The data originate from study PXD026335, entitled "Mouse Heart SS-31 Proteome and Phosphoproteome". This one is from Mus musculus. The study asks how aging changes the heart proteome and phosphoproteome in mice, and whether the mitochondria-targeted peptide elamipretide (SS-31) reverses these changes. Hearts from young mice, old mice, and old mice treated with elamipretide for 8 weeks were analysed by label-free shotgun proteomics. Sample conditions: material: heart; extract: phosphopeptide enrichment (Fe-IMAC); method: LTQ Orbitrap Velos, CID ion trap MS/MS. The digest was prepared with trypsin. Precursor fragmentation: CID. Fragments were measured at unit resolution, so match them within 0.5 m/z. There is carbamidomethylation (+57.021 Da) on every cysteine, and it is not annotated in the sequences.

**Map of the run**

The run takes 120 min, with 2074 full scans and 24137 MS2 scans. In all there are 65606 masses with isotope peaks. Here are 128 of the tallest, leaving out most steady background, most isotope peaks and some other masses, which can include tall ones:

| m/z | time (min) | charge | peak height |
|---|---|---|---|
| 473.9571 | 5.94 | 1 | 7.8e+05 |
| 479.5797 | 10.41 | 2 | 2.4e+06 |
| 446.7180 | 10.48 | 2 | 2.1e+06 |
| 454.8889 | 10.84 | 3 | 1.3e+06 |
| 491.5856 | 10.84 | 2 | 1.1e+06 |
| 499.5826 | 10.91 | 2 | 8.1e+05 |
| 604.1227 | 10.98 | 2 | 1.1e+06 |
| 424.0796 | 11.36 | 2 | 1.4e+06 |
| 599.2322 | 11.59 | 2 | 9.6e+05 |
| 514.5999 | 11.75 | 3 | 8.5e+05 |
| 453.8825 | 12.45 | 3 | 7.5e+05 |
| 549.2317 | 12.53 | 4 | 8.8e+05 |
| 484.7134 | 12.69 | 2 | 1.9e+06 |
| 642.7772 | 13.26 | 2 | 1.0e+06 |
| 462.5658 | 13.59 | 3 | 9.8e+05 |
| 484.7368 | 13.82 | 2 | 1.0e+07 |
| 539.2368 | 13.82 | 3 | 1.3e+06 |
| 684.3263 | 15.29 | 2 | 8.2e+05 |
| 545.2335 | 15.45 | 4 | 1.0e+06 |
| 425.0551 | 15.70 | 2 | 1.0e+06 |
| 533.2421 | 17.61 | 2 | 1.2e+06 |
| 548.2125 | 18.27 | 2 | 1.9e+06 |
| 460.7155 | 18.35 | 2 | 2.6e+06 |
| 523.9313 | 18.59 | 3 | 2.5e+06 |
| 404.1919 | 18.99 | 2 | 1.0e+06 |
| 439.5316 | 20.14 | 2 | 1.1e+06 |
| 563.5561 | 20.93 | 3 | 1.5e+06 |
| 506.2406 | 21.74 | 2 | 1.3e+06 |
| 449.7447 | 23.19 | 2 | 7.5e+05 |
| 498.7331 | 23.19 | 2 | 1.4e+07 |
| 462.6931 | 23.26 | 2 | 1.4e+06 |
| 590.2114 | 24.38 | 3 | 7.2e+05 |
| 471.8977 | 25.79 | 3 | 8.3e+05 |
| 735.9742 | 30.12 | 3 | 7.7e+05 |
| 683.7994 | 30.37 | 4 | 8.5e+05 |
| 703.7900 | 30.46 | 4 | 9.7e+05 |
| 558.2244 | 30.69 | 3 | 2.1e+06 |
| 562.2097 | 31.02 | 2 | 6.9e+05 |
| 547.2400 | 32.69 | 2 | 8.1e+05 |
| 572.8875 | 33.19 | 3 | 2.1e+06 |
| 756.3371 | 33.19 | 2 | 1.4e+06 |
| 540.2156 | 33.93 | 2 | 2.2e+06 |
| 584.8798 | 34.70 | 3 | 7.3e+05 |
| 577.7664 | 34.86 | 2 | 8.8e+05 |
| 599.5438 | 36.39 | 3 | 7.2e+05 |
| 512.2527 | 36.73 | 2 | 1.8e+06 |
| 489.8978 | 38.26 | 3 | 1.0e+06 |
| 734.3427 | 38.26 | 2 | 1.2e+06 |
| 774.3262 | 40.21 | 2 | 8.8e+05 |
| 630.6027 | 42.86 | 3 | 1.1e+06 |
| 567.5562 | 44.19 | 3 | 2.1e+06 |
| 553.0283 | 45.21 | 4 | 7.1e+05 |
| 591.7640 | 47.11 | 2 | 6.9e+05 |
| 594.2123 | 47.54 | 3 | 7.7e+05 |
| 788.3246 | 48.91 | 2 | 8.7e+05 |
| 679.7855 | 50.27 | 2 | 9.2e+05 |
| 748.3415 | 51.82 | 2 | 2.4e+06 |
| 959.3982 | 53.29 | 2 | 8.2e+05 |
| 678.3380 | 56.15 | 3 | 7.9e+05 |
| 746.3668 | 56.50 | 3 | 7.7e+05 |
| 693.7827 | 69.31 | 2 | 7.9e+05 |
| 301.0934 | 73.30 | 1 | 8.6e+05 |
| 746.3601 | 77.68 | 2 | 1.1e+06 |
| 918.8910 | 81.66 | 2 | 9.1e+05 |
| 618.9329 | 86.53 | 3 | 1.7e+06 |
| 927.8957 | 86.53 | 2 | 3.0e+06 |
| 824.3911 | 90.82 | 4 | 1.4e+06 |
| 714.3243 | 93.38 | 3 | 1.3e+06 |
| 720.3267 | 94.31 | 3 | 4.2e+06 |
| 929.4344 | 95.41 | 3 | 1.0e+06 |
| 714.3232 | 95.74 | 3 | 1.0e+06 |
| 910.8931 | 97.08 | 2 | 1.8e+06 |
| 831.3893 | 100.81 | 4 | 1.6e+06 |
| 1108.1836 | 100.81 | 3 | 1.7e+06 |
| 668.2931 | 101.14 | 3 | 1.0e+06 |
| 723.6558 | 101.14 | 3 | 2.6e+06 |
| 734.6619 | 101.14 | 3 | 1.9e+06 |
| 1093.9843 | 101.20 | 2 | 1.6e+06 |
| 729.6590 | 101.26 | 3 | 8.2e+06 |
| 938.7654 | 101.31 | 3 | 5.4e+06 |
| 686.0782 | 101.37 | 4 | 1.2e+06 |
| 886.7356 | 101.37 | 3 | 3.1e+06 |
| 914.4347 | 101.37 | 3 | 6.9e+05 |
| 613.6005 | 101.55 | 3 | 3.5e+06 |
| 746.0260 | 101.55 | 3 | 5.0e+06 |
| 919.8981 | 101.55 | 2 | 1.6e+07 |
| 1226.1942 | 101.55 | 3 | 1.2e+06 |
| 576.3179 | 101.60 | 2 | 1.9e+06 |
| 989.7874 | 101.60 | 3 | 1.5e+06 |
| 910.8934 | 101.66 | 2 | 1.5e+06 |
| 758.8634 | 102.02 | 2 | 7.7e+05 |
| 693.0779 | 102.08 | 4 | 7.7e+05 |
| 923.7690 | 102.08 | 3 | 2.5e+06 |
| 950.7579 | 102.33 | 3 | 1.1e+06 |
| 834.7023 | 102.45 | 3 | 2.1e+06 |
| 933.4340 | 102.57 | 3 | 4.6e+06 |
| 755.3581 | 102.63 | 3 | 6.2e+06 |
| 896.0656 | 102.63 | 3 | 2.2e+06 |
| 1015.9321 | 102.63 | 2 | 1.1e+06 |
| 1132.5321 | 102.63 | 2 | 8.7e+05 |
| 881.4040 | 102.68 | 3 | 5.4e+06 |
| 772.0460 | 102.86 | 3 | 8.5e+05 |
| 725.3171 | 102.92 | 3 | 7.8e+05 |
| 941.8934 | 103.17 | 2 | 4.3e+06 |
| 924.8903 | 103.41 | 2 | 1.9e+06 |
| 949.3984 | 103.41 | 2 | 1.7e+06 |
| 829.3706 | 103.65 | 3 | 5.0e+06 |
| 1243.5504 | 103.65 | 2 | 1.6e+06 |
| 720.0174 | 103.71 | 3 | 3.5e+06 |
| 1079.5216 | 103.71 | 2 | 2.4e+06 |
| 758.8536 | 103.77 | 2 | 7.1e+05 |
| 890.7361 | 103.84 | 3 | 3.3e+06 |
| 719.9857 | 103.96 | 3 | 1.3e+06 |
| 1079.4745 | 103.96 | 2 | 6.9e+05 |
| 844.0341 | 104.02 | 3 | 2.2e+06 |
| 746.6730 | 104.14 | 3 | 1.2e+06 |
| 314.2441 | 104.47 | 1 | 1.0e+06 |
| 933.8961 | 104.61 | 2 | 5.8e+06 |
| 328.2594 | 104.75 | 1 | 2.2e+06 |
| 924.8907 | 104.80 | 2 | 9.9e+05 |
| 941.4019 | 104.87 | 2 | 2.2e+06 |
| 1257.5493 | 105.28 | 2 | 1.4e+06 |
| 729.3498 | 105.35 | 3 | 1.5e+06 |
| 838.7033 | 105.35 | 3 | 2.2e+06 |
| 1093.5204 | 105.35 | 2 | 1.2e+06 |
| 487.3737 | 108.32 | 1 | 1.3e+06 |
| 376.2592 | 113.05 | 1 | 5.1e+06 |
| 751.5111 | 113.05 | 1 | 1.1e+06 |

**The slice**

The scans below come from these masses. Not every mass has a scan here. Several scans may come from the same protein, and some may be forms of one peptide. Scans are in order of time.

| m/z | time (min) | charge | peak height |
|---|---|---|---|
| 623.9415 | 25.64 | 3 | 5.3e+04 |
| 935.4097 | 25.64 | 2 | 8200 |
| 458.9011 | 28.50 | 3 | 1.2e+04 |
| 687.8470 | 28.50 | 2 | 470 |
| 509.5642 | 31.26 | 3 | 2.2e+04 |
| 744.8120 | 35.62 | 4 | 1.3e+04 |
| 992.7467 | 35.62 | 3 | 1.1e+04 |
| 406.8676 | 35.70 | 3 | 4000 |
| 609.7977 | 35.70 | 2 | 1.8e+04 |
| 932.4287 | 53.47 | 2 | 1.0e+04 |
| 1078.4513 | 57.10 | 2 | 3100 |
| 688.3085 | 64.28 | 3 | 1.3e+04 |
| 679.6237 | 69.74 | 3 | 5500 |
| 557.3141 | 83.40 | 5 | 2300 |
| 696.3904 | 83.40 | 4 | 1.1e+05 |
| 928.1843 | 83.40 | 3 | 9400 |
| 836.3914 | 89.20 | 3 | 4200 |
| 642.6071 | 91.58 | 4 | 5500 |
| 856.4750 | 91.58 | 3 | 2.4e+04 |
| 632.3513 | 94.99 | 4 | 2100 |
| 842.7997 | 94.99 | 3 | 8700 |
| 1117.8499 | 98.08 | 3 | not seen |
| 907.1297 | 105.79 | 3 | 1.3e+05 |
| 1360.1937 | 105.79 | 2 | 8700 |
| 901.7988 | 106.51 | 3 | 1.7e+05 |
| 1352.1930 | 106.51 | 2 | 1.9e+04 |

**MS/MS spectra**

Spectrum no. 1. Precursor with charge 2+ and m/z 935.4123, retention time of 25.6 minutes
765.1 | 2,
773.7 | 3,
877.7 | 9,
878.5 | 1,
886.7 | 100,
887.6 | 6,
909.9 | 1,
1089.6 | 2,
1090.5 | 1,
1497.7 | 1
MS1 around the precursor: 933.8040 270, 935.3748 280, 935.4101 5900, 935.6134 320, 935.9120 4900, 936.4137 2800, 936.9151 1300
Top candidate: [+42.0106]-S[+79.9663]DQEAKPSTEDLGDKK (0.85)
Annotation: y14 2+ 773.7, prec-H3PO4 2+ 886.7, b14-H3PO4 1497.7

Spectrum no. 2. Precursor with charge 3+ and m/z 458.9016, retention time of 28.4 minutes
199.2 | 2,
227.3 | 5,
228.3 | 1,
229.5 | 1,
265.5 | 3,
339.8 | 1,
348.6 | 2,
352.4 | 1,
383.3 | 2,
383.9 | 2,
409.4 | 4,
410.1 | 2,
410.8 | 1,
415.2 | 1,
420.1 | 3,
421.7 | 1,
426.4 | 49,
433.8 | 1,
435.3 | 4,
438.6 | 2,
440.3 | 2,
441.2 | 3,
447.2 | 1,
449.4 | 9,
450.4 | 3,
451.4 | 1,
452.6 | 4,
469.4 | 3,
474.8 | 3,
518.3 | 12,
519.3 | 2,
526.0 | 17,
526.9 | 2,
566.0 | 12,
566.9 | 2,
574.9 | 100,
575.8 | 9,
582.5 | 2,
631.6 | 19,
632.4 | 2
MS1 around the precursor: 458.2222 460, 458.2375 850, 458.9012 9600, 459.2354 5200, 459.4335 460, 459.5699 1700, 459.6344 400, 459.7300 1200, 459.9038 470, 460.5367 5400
Top candidate: ILLSHDS[+79.9663]PTRR (0.90) or ILLSHDSPT[+79.9663]RR (0.05)
The fragments leave the site open.
Annotation (best match): b2 227.3, prec-H3PO4 3+ 426.4, y8-H3PO4 2+ 469.4, y7 2+ 474.8, y8 2+ 518.3, y9-H3PO4 2+ 526.0, y9-H2O 2+ 566.0, y9 2+ 574.9, y10 2+ 631.6

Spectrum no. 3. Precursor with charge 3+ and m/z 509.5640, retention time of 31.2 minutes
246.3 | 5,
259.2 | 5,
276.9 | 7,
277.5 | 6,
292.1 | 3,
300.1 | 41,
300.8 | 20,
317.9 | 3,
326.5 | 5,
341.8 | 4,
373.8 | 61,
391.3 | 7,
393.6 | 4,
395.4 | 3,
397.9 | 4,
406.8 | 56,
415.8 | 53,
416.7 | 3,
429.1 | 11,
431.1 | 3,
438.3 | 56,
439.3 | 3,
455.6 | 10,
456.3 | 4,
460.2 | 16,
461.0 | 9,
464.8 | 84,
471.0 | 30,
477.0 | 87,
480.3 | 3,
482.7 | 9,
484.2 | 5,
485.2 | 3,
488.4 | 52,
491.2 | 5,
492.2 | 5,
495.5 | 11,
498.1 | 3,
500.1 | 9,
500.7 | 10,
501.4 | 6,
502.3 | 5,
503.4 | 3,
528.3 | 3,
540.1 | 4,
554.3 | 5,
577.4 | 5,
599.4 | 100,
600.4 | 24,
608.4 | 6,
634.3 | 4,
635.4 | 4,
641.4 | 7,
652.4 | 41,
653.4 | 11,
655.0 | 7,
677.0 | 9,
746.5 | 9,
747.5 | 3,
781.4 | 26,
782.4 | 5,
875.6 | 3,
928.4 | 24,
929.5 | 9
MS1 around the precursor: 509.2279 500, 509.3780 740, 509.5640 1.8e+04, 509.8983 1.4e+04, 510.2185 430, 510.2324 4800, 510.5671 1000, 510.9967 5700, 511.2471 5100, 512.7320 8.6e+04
Top candidate: LMIPSWM[+15.9949]T[+79.9663]PAQR (0.20) or LM[+15.9949]IPSWMT[+79.9663]PAQR (0.05)
The fragments leave the site open.
Annotation (best match): b7-H2O 2+ 429.1, b7 2+ 438.3, y4 471.0, prec-H3PO4 3+ 477.0, y5-H3PO4 554.3, y5-H2O 634.3, y5 652.4, y5 M+1 653.4, b11 2+ 677.0

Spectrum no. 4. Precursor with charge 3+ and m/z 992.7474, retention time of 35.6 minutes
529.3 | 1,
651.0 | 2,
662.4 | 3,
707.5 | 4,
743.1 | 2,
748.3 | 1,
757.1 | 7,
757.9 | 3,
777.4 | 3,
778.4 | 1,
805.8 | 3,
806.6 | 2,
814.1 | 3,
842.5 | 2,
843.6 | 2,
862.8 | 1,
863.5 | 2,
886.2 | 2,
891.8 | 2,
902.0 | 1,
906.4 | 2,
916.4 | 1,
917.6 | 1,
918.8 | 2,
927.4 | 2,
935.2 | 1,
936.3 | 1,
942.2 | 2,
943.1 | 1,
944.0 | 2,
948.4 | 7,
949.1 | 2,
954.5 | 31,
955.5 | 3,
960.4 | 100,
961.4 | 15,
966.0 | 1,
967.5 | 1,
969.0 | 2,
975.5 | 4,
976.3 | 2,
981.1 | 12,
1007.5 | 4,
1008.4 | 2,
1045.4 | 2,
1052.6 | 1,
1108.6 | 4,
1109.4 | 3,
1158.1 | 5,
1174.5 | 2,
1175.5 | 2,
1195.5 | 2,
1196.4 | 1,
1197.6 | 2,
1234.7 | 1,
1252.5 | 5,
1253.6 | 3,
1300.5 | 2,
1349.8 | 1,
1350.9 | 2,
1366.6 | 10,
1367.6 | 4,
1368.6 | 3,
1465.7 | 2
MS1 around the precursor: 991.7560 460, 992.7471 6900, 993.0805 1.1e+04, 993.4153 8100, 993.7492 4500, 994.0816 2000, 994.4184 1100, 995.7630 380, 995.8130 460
Top candidate: KREDEEEEEGS[+79.9663]IVNGSTTEDEEQTR (0.99)
Annotation: y5 662.4, b12-H3PO4 2+ 707.5, b13-H3PO4 2+ 757.1, y6 777.4, y6 M+1 778.4, b14-H3PO4 2+ 814.1, b16-H3PO4 2+ 886.2, y7 906.4, prec-H3PO4 3+ 960.4, y8 1007.5, y8 M+1 1008.4, y9 1108.6, b20 2+ 1158.1, b9 1174.5, b9 M+1 1175.5, y11 1252.5, y11 M+1 1253.6, y12 1366.6, y12 M+1 1367.6, y13 1465.7

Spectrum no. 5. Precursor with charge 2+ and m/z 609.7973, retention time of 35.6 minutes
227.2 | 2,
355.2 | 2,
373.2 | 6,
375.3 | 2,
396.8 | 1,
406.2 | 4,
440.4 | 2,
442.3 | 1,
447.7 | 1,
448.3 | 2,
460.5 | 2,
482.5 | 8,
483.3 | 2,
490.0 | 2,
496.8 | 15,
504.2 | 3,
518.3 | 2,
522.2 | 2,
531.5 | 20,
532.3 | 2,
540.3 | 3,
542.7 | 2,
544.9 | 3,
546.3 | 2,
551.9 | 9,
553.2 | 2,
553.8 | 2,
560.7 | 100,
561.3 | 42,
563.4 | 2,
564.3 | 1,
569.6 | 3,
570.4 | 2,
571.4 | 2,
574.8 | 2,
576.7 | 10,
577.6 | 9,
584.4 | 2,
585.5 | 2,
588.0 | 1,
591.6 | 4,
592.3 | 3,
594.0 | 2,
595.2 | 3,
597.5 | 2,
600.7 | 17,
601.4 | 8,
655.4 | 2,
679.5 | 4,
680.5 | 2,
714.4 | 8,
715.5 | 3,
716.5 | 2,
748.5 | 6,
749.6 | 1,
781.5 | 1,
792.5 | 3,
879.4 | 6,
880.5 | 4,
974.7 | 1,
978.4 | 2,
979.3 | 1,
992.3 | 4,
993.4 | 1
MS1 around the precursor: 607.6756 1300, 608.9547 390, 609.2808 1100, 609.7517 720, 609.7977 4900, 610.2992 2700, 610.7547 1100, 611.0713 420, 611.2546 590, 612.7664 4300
Top candidate: ILLSHDS[+79.9663]PTR (0.98)
Annotation: y3 373.2, y4-H3PO4 442.3, y8 2+ 496.8, y4-H2O 522.2, y4 540.3, prec-H3PO4 2+ 560.7, prec-H2O 2+ 600.7, b6 679.5, b6 M+1 680.5, b7-H3PO4 748.5, b7-H3PO4 M+1 749.6, y7-H3PO4 781.5, y6 792.5, y7 879.4, y8 992.3, y8 M+1 993.4

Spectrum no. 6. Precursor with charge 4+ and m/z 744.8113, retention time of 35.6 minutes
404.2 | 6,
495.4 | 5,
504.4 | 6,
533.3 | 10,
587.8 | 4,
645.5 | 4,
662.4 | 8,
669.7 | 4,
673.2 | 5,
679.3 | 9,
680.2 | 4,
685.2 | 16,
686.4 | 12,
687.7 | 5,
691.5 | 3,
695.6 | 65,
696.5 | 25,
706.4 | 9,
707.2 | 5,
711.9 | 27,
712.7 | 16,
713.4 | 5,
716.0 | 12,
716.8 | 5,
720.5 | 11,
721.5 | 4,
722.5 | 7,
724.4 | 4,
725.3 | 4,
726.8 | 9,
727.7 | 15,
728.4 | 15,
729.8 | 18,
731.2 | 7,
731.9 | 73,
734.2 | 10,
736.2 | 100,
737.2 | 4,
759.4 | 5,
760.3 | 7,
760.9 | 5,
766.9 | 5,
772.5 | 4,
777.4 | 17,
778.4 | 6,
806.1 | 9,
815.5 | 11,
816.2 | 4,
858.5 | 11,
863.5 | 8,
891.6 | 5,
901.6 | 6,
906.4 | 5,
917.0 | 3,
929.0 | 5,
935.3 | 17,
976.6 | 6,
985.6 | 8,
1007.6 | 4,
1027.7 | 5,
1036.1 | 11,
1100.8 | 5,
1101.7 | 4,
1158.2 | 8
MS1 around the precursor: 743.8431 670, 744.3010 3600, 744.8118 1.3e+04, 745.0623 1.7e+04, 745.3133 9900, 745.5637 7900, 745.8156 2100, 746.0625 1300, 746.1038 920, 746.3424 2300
The same neutral mass as scan 4, at another charge and at about the same time. Recurring here: that scan's b20 2+, y5, y6, y7 and y8.
Top candidate: KREDEEEEEGS[+79.9663]IVNGSTTEDEEQTR (0.65) or KREDEEEEEGSIVNGS[+79.9663]TTEDEEQTR (0.25) or KREDEEEEEGSIVNGST[+79.9663]TEDEEQTR (0.05)
The fragments leave the site open.
Annotation (best match): y3 404.2, y4 533.3, y5 662.4, prec-H3PO4 4+ 720.5, b19 3+ 734.2, y6-NH3 760.3, y6 777.4, y6 M+1 778.4, b13 2+ 806.1, b21 3+ 815.5, b22 3+ 858.5, y7 906.4, b16 2+ 935.3, b17 2+ 985.6, y8 1007.6, b18 2+ 1036.1, b20 2+ 1158.2

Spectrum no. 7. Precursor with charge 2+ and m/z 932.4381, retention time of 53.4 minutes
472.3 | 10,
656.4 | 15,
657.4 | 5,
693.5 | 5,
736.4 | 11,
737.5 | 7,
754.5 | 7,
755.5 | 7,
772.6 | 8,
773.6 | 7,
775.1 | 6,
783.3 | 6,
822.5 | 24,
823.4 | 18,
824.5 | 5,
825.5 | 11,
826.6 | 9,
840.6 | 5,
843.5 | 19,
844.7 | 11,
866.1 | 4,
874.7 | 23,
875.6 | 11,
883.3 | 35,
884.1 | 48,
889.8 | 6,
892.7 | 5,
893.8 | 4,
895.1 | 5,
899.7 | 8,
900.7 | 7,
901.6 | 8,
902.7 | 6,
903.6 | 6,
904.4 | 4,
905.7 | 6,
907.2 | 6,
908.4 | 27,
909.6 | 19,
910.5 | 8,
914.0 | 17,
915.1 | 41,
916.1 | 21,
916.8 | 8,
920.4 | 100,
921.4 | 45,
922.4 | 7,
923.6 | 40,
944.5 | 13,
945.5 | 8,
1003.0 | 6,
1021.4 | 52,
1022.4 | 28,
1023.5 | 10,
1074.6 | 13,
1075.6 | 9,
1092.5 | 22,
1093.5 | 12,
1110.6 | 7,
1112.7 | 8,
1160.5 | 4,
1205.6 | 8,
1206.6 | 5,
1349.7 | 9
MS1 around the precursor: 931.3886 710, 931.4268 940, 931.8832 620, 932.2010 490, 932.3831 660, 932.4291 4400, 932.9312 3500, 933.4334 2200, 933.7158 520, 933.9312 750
Top candidate: ALDTNGSLATPS[+79.9663]PSPEAR (0.65) or ALDTNGSLATPSPS[+79.9663]PEAR (0.25)
The fragments leave the site open.
Annotation (best match): y4 472.3, y6 656.4, y6 M+1 657.4, b8-H2O 754.5, b8-NH3 755.5, b8 772.6, y8-H3PO4 822.5, y7 823.4, y7 M+1 824.5, b9-H2O 825.5, y16 2+ 840.6, b9 843.5, prec-H3PO4 2+ 883.3, y8 920.4, y8 M+1 921.4, prec-H2O 2+ 923.6, b10 944.5, b10 M+1 945.5, y9 1021.4, y9 M+1 1022.4, y10-H2O 1074.6, y10-H2O M+1 1075.6, y10 1092.5, y10 M+1 1093.5, b12-H3PO4 1110.6, y11 1205.6, y11 M+1 1206.6, y13 1349.7

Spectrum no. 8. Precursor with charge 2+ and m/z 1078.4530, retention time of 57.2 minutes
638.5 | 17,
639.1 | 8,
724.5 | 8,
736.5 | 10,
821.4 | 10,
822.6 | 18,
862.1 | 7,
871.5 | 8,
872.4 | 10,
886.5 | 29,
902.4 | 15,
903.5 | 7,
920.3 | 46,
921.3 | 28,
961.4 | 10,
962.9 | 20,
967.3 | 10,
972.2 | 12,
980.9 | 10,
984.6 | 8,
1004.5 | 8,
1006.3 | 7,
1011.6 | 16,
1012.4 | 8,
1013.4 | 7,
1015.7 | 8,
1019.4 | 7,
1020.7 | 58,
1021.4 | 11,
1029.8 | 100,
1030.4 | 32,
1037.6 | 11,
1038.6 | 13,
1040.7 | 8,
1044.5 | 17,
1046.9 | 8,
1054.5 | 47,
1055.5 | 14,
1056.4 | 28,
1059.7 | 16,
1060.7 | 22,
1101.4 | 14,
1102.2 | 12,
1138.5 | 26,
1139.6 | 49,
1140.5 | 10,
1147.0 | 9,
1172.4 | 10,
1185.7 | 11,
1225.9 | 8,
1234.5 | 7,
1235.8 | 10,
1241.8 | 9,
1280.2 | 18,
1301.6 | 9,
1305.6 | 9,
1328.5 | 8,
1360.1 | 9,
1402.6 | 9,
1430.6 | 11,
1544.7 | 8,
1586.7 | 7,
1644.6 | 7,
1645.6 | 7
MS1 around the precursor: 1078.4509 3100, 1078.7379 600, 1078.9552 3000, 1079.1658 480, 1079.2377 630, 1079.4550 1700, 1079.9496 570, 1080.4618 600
Top candidate: DPALDTNGSLAT[+79.9663]PSPS[+79.9663]PEAR (0.60) or DPALDTNGSLATPS[+79.9663]PS[+79.9663]PEAR (0.25) or DPALDTNGSLAT[+79.9663]PS[+79.9663]PSPEAR (0.15)
The fragments leave the site open.
Annotation (best match): y6-H3PO4 638.5, y5 639.1, y6 736.5, b9 or y16-H2O 2+ 871.5, y8-H2O 902.4, y8 920.3, y8 M+1 921.3, b10 984.6, y19 2+ 1020.7, prec-H3PO4 2+ 1029.8, b11-H2O 1037.6, y9 1101.4, y9 M+1 1102.2, b12-H3PO4 1138.5, y10 1172.4, b14-H2O 1402.6, b16-H3PO4 1586.7, y15 1644.6, y15 M+1 1645.6

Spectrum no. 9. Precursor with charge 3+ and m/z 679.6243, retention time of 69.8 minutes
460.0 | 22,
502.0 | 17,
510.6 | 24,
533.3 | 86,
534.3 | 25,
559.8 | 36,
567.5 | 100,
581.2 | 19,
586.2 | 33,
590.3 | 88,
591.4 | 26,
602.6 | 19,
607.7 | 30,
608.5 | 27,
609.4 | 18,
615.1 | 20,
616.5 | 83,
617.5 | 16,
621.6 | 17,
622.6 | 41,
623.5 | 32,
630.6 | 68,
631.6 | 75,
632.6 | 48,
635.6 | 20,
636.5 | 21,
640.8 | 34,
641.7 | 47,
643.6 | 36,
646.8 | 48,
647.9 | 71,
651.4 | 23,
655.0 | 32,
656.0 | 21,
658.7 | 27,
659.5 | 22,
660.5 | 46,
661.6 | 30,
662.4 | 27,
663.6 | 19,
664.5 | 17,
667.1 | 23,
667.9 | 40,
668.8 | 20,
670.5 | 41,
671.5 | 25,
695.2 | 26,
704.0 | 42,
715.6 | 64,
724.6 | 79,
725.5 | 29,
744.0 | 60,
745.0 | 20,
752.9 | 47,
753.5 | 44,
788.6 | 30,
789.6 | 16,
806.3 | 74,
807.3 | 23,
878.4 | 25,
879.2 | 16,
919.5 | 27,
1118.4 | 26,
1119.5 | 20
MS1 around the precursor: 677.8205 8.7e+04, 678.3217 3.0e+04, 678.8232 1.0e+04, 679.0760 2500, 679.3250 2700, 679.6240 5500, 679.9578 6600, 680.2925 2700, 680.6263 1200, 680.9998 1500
Top candidate: TRFGSCES[+79.9663]LLESGPCTR (0.60) or TRFGS[+79.9663]CESLLESGPCTR (0.25) or T[+79.9663]RFGSCESLLESGPCTR (0.15)
The fragments leave the site open.
Annotation (best match): y4 533.3, y4 M+1 534.3, b9 2+ 559.8, b10-H3PO4 2+ 567.5, y5 590.3, y5 M+1 591.4, b10 2+ 616.5, prec-H3PO4 3+ 646.8, b13-H3PO4 2+ 704.0, b12 2+ 724.6, b13 2+ 752.9, y13 2+ 788.6, y7 806.3, y7 M+1 807.3, y8 919.5, b9 1118.4, b9 M+1 1119.5

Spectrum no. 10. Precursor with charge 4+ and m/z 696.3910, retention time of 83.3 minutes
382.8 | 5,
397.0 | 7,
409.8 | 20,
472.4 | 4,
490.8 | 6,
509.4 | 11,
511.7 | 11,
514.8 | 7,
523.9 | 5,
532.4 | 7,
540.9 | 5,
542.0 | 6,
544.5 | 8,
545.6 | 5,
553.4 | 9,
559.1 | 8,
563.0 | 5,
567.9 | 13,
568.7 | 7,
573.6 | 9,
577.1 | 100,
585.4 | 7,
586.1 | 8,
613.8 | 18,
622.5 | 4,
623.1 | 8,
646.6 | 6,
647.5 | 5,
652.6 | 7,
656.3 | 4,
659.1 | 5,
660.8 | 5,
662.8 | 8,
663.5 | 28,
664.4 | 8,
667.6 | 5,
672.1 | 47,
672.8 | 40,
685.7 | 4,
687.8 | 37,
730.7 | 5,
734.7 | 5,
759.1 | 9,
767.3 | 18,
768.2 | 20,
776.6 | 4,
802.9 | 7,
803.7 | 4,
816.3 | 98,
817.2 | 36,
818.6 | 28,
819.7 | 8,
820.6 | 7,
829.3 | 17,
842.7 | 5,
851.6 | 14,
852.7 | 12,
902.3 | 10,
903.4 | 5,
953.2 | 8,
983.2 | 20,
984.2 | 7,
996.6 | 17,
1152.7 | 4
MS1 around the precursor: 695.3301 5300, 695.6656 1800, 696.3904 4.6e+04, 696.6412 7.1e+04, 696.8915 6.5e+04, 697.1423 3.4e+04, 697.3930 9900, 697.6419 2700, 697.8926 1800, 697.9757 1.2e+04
Top candidate: SKRPIPISTTAPPIQS[+79.9663]PLPVIPHQK (0.99)
Annotation: y7 2+ 409.8, y4 509.4, y15 3+ or b11-H2O 2+ 567.9, b11 2+ 577.1, y5 622.5, prec-H3PO4 4+ 672.1, y13 2+ or y14-H3PO4 2+ 767.3, y14 2+ 816.3, y7 818.6, y7 M+1 819.7, b16-H3PO4 2+ 829.3, y15 2+ 851.6, y16 2+ 902.3, b18 2+ 983.2, b11 1152.7

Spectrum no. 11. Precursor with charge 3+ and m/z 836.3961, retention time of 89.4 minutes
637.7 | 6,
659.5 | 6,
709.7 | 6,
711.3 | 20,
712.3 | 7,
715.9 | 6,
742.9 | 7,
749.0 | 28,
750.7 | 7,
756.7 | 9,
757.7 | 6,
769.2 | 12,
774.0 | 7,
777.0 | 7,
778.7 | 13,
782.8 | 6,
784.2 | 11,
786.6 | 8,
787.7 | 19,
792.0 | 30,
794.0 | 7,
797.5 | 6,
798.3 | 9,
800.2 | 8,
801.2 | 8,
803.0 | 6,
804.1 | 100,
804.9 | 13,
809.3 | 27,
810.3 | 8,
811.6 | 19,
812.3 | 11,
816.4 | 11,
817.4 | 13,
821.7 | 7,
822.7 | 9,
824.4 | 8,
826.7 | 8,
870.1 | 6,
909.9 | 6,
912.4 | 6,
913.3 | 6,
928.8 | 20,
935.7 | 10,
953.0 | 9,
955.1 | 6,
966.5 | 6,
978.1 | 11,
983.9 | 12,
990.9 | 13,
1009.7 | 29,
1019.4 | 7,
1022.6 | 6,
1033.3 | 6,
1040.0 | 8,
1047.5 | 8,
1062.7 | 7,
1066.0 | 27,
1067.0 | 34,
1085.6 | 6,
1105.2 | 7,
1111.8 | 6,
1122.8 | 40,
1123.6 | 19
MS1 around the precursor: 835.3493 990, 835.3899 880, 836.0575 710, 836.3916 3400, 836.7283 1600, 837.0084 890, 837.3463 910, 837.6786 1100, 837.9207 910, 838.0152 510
Top candidate: not identified

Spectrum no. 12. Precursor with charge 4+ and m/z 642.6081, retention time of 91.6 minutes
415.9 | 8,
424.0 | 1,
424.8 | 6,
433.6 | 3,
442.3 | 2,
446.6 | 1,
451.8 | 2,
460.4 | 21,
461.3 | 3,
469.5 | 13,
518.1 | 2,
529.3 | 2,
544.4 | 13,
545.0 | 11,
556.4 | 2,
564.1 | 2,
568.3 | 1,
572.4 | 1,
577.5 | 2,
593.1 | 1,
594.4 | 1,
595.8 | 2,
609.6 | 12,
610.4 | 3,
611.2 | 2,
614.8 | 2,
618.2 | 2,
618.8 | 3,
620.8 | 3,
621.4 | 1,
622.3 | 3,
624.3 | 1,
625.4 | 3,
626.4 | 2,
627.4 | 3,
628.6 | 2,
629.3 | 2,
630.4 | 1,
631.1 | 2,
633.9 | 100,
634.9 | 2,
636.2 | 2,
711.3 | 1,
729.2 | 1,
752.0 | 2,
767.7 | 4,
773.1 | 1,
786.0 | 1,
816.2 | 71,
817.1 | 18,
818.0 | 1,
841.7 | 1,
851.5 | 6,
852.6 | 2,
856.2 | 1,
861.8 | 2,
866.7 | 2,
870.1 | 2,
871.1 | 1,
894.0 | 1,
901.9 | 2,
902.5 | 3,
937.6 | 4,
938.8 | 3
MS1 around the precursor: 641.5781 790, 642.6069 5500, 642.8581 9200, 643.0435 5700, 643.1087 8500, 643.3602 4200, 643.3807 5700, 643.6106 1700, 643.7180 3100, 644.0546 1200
Compared with scan 10, this peptide measures about 215.13 Da lighter. Recurring here: scan 10's y5, y14 2+ and y15 2+. Moved by the same mass, divided by the ion's charge: scan 10's b11 to 937.6 (b9 here), b11 2+ to 469.5 (b9 2+ here).
Top candidate: RPIPISTTAPPIQS[+79.9663]PLPVIPHQK (0.90)
Annotation: b9-H2O 2+ 460.4, b9 2+ 469.5, y14 3+ 544.4, y5 622.3, y14 2+ 816.2, y15 2+ 851.5, b9 937.6, b9 M+1 938.8

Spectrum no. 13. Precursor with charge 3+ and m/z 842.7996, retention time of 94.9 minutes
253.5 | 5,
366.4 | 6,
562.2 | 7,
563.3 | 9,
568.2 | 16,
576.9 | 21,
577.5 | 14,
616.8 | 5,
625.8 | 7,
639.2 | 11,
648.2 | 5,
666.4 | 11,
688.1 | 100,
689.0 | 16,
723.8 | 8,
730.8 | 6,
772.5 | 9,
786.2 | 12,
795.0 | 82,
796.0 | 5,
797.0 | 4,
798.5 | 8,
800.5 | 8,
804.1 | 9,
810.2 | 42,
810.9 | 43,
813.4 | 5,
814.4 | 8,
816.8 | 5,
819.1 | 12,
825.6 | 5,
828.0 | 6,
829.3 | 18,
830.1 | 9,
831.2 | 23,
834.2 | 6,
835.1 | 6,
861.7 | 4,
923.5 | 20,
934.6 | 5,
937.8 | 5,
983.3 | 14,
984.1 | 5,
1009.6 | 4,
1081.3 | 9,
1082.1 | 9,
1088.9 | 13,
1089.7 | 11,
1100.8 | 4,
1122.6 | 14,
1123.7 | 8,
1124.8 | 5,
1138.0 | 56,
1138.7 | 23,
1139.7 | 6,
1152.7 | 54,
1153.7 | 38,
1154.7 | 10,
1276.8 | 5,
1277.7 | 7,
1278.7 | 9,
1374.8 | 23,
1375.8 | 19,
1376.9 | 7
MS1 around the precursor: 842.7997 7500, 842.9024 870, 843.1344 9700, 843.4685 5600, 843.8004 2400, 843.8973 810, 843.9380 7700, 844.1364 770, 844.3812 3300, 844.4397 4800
Compared with scan 10, this peptide measures about 256.16 Da lighter. Shared peaks include that scan's b11, b11 2+ and b18 2+. Moved by the same mass, divided by the ion's charge: scan 10's y5 to 366.4 (y3 here), y7 to 562.2 (y5 here), y14 2+ to 688.1 (y12 2+ here).
Top candidate: SKRPIPISTTAPPIQS[+79.9663]PLPVIPH (0.90)
Annotation: y3 366.4, y5 562.2, b11-H2O 2+ or b11-NH3 2+ 568.2, b11 2+ 576.9, y11 2+ or y12-H3PO4 2+ 639.2, y12 2+ 688.1, y7 772.5, prec-H3PO4 3+ 810.2, y16-H3PO4 2+ 819.1, b16-H3PO4 2+ 829.3, b8-H2O 861.7, b18 2+ 983.3, b20 2+ 1081.3, b21-H3PO4 2+ 1088.9, b21 2+ 1138.0, b11 1152.7, b11 M+1 1153.7, y12-H3PO4 1276.8, y11 1277.7, y12 1374.8, y12 M+1 1375.8

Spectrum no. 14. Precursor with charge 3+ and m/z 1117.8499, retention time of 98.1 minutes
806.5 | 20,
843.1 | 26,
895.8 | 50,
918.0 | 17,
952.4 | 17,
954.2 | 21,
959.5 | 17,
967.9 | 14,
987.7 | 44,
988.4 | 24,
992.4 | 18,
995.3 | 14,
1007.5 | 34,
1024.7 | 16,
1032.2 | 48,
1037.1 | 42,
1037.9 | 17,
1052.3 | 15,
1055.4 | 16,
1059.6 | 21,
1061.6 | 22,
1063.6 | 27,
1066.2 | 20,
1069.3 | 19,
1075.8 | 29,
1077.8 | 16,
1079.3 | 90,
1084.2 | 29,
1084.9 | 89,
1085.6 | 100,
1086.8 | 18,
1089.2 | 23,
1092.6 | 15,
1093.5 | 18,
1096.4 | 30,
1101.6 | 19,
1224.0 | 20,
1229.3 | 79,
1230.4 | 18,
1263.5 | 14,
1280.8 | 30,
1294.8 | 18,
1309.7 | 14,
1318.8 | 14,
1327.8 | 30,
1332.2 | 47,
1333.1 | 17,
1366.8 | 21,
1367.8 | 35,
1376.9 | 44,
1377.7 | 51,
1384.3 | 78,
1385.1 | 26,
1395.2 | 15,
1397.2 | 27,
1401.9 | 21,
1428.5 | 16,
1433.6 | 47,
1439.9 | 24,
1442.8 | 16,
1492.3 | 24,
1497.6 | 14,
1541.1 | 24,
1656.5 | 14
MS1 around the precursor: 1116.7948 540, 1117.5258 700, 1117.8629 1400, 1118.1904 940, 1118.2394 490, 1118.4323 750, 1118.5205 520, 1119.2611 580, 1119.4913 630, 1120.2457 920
Top candidate: AAQSQLS[+79.9663]QGDLVVAIDGVNTDTM[+15.9949]THLEAQN[+0.9840]K (0.45) or AAQSQLS[+79.9663]QGDLVVAIDGVN[+0.9840]TDTM[+15.9949]THLEAQNK (0.30) or AAQSQLS[+79.9663]QGDLVVAIDGVNTDTM[+15.9949]THLEAQ[+0.9840]NK (0.10)
Annotation (best match): y16 2+ 895.8, y17 2+ 952.4, y18 2+ 987.7, b20 2+ 1024.7, b10 1066.2, prec-H3PO4 3+ 1085.6, y23 2+ 1229.3, y25 2+ 1376.9, b27-H3PO4 2+ 1397.2, y26 2+ 1433.6, y28-H3PO4 2+ 1492.3, y27 2+ 1497.6, y28 2+ 1541.1

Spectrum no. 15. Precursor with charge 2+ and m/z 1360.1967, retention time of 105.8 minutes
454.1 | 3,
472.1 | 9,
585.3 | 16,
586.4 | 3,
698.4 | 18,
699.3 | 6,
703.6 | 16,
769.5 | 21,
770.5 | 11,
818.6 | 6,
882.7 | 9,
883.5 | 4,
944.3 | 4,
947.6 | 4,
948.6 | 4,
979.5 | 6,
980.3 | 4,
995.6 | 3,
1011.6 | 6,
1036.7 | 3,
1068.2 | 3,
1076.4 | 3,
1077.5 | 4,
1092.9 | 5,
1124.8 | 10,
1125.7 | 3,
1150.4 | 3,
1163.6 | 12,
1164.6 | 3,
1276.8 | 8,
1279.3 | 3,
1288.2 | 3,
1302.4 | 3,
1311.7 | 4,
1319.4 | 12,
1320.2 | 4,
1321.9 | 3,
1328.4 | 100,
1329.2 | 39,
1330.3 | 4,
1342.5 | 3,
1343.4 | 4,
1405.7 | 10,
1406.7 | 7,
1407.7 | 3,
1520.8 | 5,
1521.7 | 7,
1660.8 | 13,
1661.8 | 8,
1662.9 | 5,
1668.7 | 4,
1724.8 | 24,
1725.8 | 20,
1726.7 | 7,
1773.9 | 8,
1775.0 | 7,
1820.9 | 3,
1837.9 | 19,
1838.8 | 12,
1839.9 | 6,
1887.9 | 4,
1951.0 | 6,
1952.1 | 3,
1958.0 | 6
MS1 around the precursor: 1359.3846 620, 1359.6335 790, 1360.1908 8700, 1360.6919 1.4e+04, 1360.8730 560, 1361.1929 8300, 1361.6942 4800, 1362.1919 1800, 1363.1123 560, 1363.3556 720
Top candidate: [+27.9949]-SLQDIIAILGM[+15.9949]DELSEEDKLTVSR (0.90)
Annotation: b4-H2O 454.1, b4 472.1, b5 585.3, b5 M+1 586.4, b6 698.4, b6 M+1 699.3, y6 or y12 2+ 703.6, b7 769.5, b7 M+1 770.5, y7 818.6, b8 882.7, b8 M+1 883.5, y8 947.6, b9 995.6, y18 2+ 1011.6, y19 2+ 1068.2, y20 2+ 1124.8, y10 1163.6, y10 M+1 1164.6, y11 1276.8, y12 1405.7, y12 M+1 1406.7, y13 1520.8, y15 1724.8, y15 M+1 1725.8, y16-NH3 1820.9, y16 1837.9, y16 M+1 1838.8, y17 1951.0, y17 M+1 1952.1

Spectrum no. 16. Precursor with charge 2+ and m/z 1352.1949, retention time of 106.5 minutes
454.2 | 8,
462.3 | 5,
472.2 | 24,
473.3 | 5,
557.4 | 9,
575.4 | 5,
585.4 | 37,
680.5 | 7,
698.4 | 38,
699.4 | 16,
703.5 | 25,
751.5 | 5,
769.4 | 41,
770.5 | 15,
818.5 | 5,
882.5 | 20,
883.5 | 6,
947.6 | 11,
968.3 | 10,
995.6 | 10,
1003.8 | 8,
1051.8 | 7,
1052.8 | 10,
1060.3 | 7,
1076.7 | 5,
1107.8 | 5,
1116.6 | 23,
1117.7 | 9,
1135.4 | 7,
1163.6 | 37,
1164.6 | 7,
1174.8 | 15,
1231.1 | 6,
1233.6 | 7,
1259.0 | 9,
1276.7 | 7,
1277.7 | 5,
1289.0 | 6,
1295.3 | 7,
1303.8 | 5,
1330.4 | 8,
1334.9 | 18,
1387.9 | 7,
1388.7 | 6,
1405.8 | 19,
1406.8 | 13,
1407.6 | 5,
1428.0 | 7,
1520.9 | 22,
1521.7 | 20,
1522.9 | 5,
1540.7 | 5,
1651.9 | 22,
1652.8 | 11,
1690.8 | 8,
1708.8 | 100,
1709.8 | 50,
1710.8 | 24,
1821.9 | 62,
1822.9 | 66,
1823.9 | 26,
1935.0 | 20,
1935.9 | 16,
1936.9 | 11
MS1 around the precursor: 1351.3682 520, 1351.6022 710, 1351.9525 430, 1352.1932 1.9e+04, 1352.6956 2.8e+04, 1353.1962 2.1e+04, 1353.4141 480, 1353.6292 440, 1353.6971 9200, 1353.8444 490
Relative to scan 15, this peptide measures about 16.00 Da lighter. The peaks in common include that scan's b8, b9, y7, y8, y10, y11, y12 and y13. Moved by the same mass, divided by the ion's charge: that scan's y15 to 1708.8, y16 to 1821.9, y17 to 1935.0, y18 2+ to 1003.8, y19 2+ to 1060.3.
Top candidate: [+27.9949]-SLQDIIAILGMDELSEEDKLTVSR (0.90)
Annotation: b4-H2O 454.2, y4 462.3, b4 472.2, b4 M+1 473.3, a5 or y5-H2O 557.4, y5 575.4, b5 585.4, b6-H2O 680.5, b6 698.4, b6 M+1 699.4, y6 703.5, b7-H2O 751.5, b7 769.4, b7 M+1 770.5, y7 818.5, b8 882.5, b8 M+1 883.5, y8 947.6, y17 2+ 968.3, b9 995.6, y18 2+ 1003.8, b10 1052.8, y19 2+ 1060.3, y9 1076.7, y20-H2O 2+ 1107.8, y20 2+ 1116.6, y10 1163.6, y10 M+1 1164.6, y11 1276.7, y11 M+1 1277.7, y12 1405.8, y12 M+1 1406.8, y13 1520.9, y13 M+1 1521.7, y14 1651.9, y14 M+1 1652.8, y15-H2O 1690.8, y15 1708.8, y15 M+1 1709.8, y16 1821.9, y16 M+1 1822.9, y17 1935.0, y17 M+1 1935.9

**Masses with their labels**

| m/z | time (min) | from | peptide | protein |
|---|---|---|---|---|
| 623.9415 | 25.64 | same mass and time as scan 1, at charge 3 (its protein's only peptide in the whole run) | [+42.0106]-S[+79.9663]DQEAKPSTEDLGDKK | Sumo1 (rests on one peptide) |
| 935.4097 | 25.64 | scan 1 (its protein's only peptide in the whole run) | [+42.0106]-S[+79.9663]DQEAKPSTEDLGDKK | Sumo1 (rests on one peptide) |
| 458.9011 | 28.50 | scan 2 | ILLSHDS[+79.9663]PTRR (site uncertain) | Abra |
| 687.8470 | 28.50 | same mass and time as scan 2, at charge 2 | ILLSHDS[+79.9663]PTRR (site uncertain) | Abra |
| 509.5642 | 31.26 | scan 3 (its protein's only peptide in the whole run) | LMIPSWM[+15.9949]T[+79.9663]PAQR (only a guess) | Trabd2b, if the peptide is right (rests on one peptide) |
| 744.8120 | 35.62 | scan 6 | KREDEEEEEGS[+79.9663]IVNGSTTEDEEQTR (site uncertain) | Nexn |
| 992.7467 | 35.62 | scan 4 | KREDEEEEEGS[+79.9663]IVNGSTTEDEEQTR | Nexn |
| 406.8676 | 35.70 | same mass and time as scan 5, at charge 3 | ILLSHDS[+79.9663]PTR | Abra |
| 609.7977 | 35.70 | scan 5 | ILLSHDS[+79.9663]PTR | Abra |
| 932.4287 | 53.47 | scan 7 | ALDTNGSLATPS[+79.9663]PSPEAR (site uncertain) | Ldb3 |
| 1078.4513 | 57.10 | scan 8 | DPALDTNGSLAT[+79.9663]PSPS[+79.9663]PEAR (site uncertain) | Ldb3 |
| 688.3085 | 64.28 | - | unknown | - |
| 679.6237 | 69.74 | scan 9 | TRFGSCES[+79.9663]LLESGPCTR (site uncertain) | Myo18b |
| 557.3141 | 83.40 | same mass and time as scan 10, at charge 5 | SKRPIPISTTAPPIQS[+79.9663]PLPVIPHQK | Ldb3 |
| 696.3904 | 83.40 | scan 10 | SKRPIPISTTAPPIQS[+79.9663]PLPVIPHQK | Ldb3 |
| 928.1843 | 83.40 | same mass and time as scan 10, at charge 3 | SKRPIPISTTAPPIQS[+79.9663]PLPVIPHQK | Ldb3 |
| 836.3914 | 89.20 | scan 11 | unknown | - |
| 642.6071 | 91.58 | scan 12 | RPIPISTTAPPIQS[+79.9663]PLPVIPHQK | Ldb3 |
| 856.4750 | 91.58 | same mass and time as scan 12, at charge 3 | RPIPISTTAPPIQS[+79.9663]PLPVIPHQK | Ldb3 |
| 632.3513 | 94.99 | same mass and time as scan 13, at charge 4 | SKRPIPISTTAPPIQS[+79.9663]PLPVIPH | Ldb3 |
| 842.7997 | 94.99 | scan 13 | SKRPIPISTTAPPIQS[+79.9663]PLPVIPH | Ldb3 |
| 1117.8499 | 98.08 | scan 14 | AAQSQLS[+79.9663]QGDLVVAIDGVNTDTM[+15.9949]THLEAQN[+0.9840]K (uncertain) | Ldb3 |
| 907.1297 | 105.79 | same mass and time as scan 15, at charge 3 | [+27.9949]-SLQDIIAILGM[+15.9949]DELSEEDKLTVSR | Atp5f1b |
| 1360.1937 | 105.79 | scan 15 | [+27.9949]-SLQDIIAILGM[+15.9949]DELSEEDKLTVSR | Atp5f1b |
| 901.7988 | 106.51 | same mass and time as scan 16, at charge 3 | [+27.9949]-SLQDIIAILGMDELSEEDKLTVSR | Atp5f1b |
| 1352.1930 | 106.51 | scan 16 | [+27.9949]-SLQDIIAILGMDELSEEDKLTVSR | Atp5f1b |

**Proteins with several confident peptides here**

- Scans 2 and 5: 2 peptides of Actin-binding Rho-activating protein (Abra, Q8BUZ1). These scans cover residues 144-154 of its 375 residues.
- Scans 7, 8, 10, 12, 13 and 14: 6 peptides of LIM domain-binding protein 3 (Ldb3, Q9JKS4). These scans cover residues 38-68 and 83-127 of its 723 residues.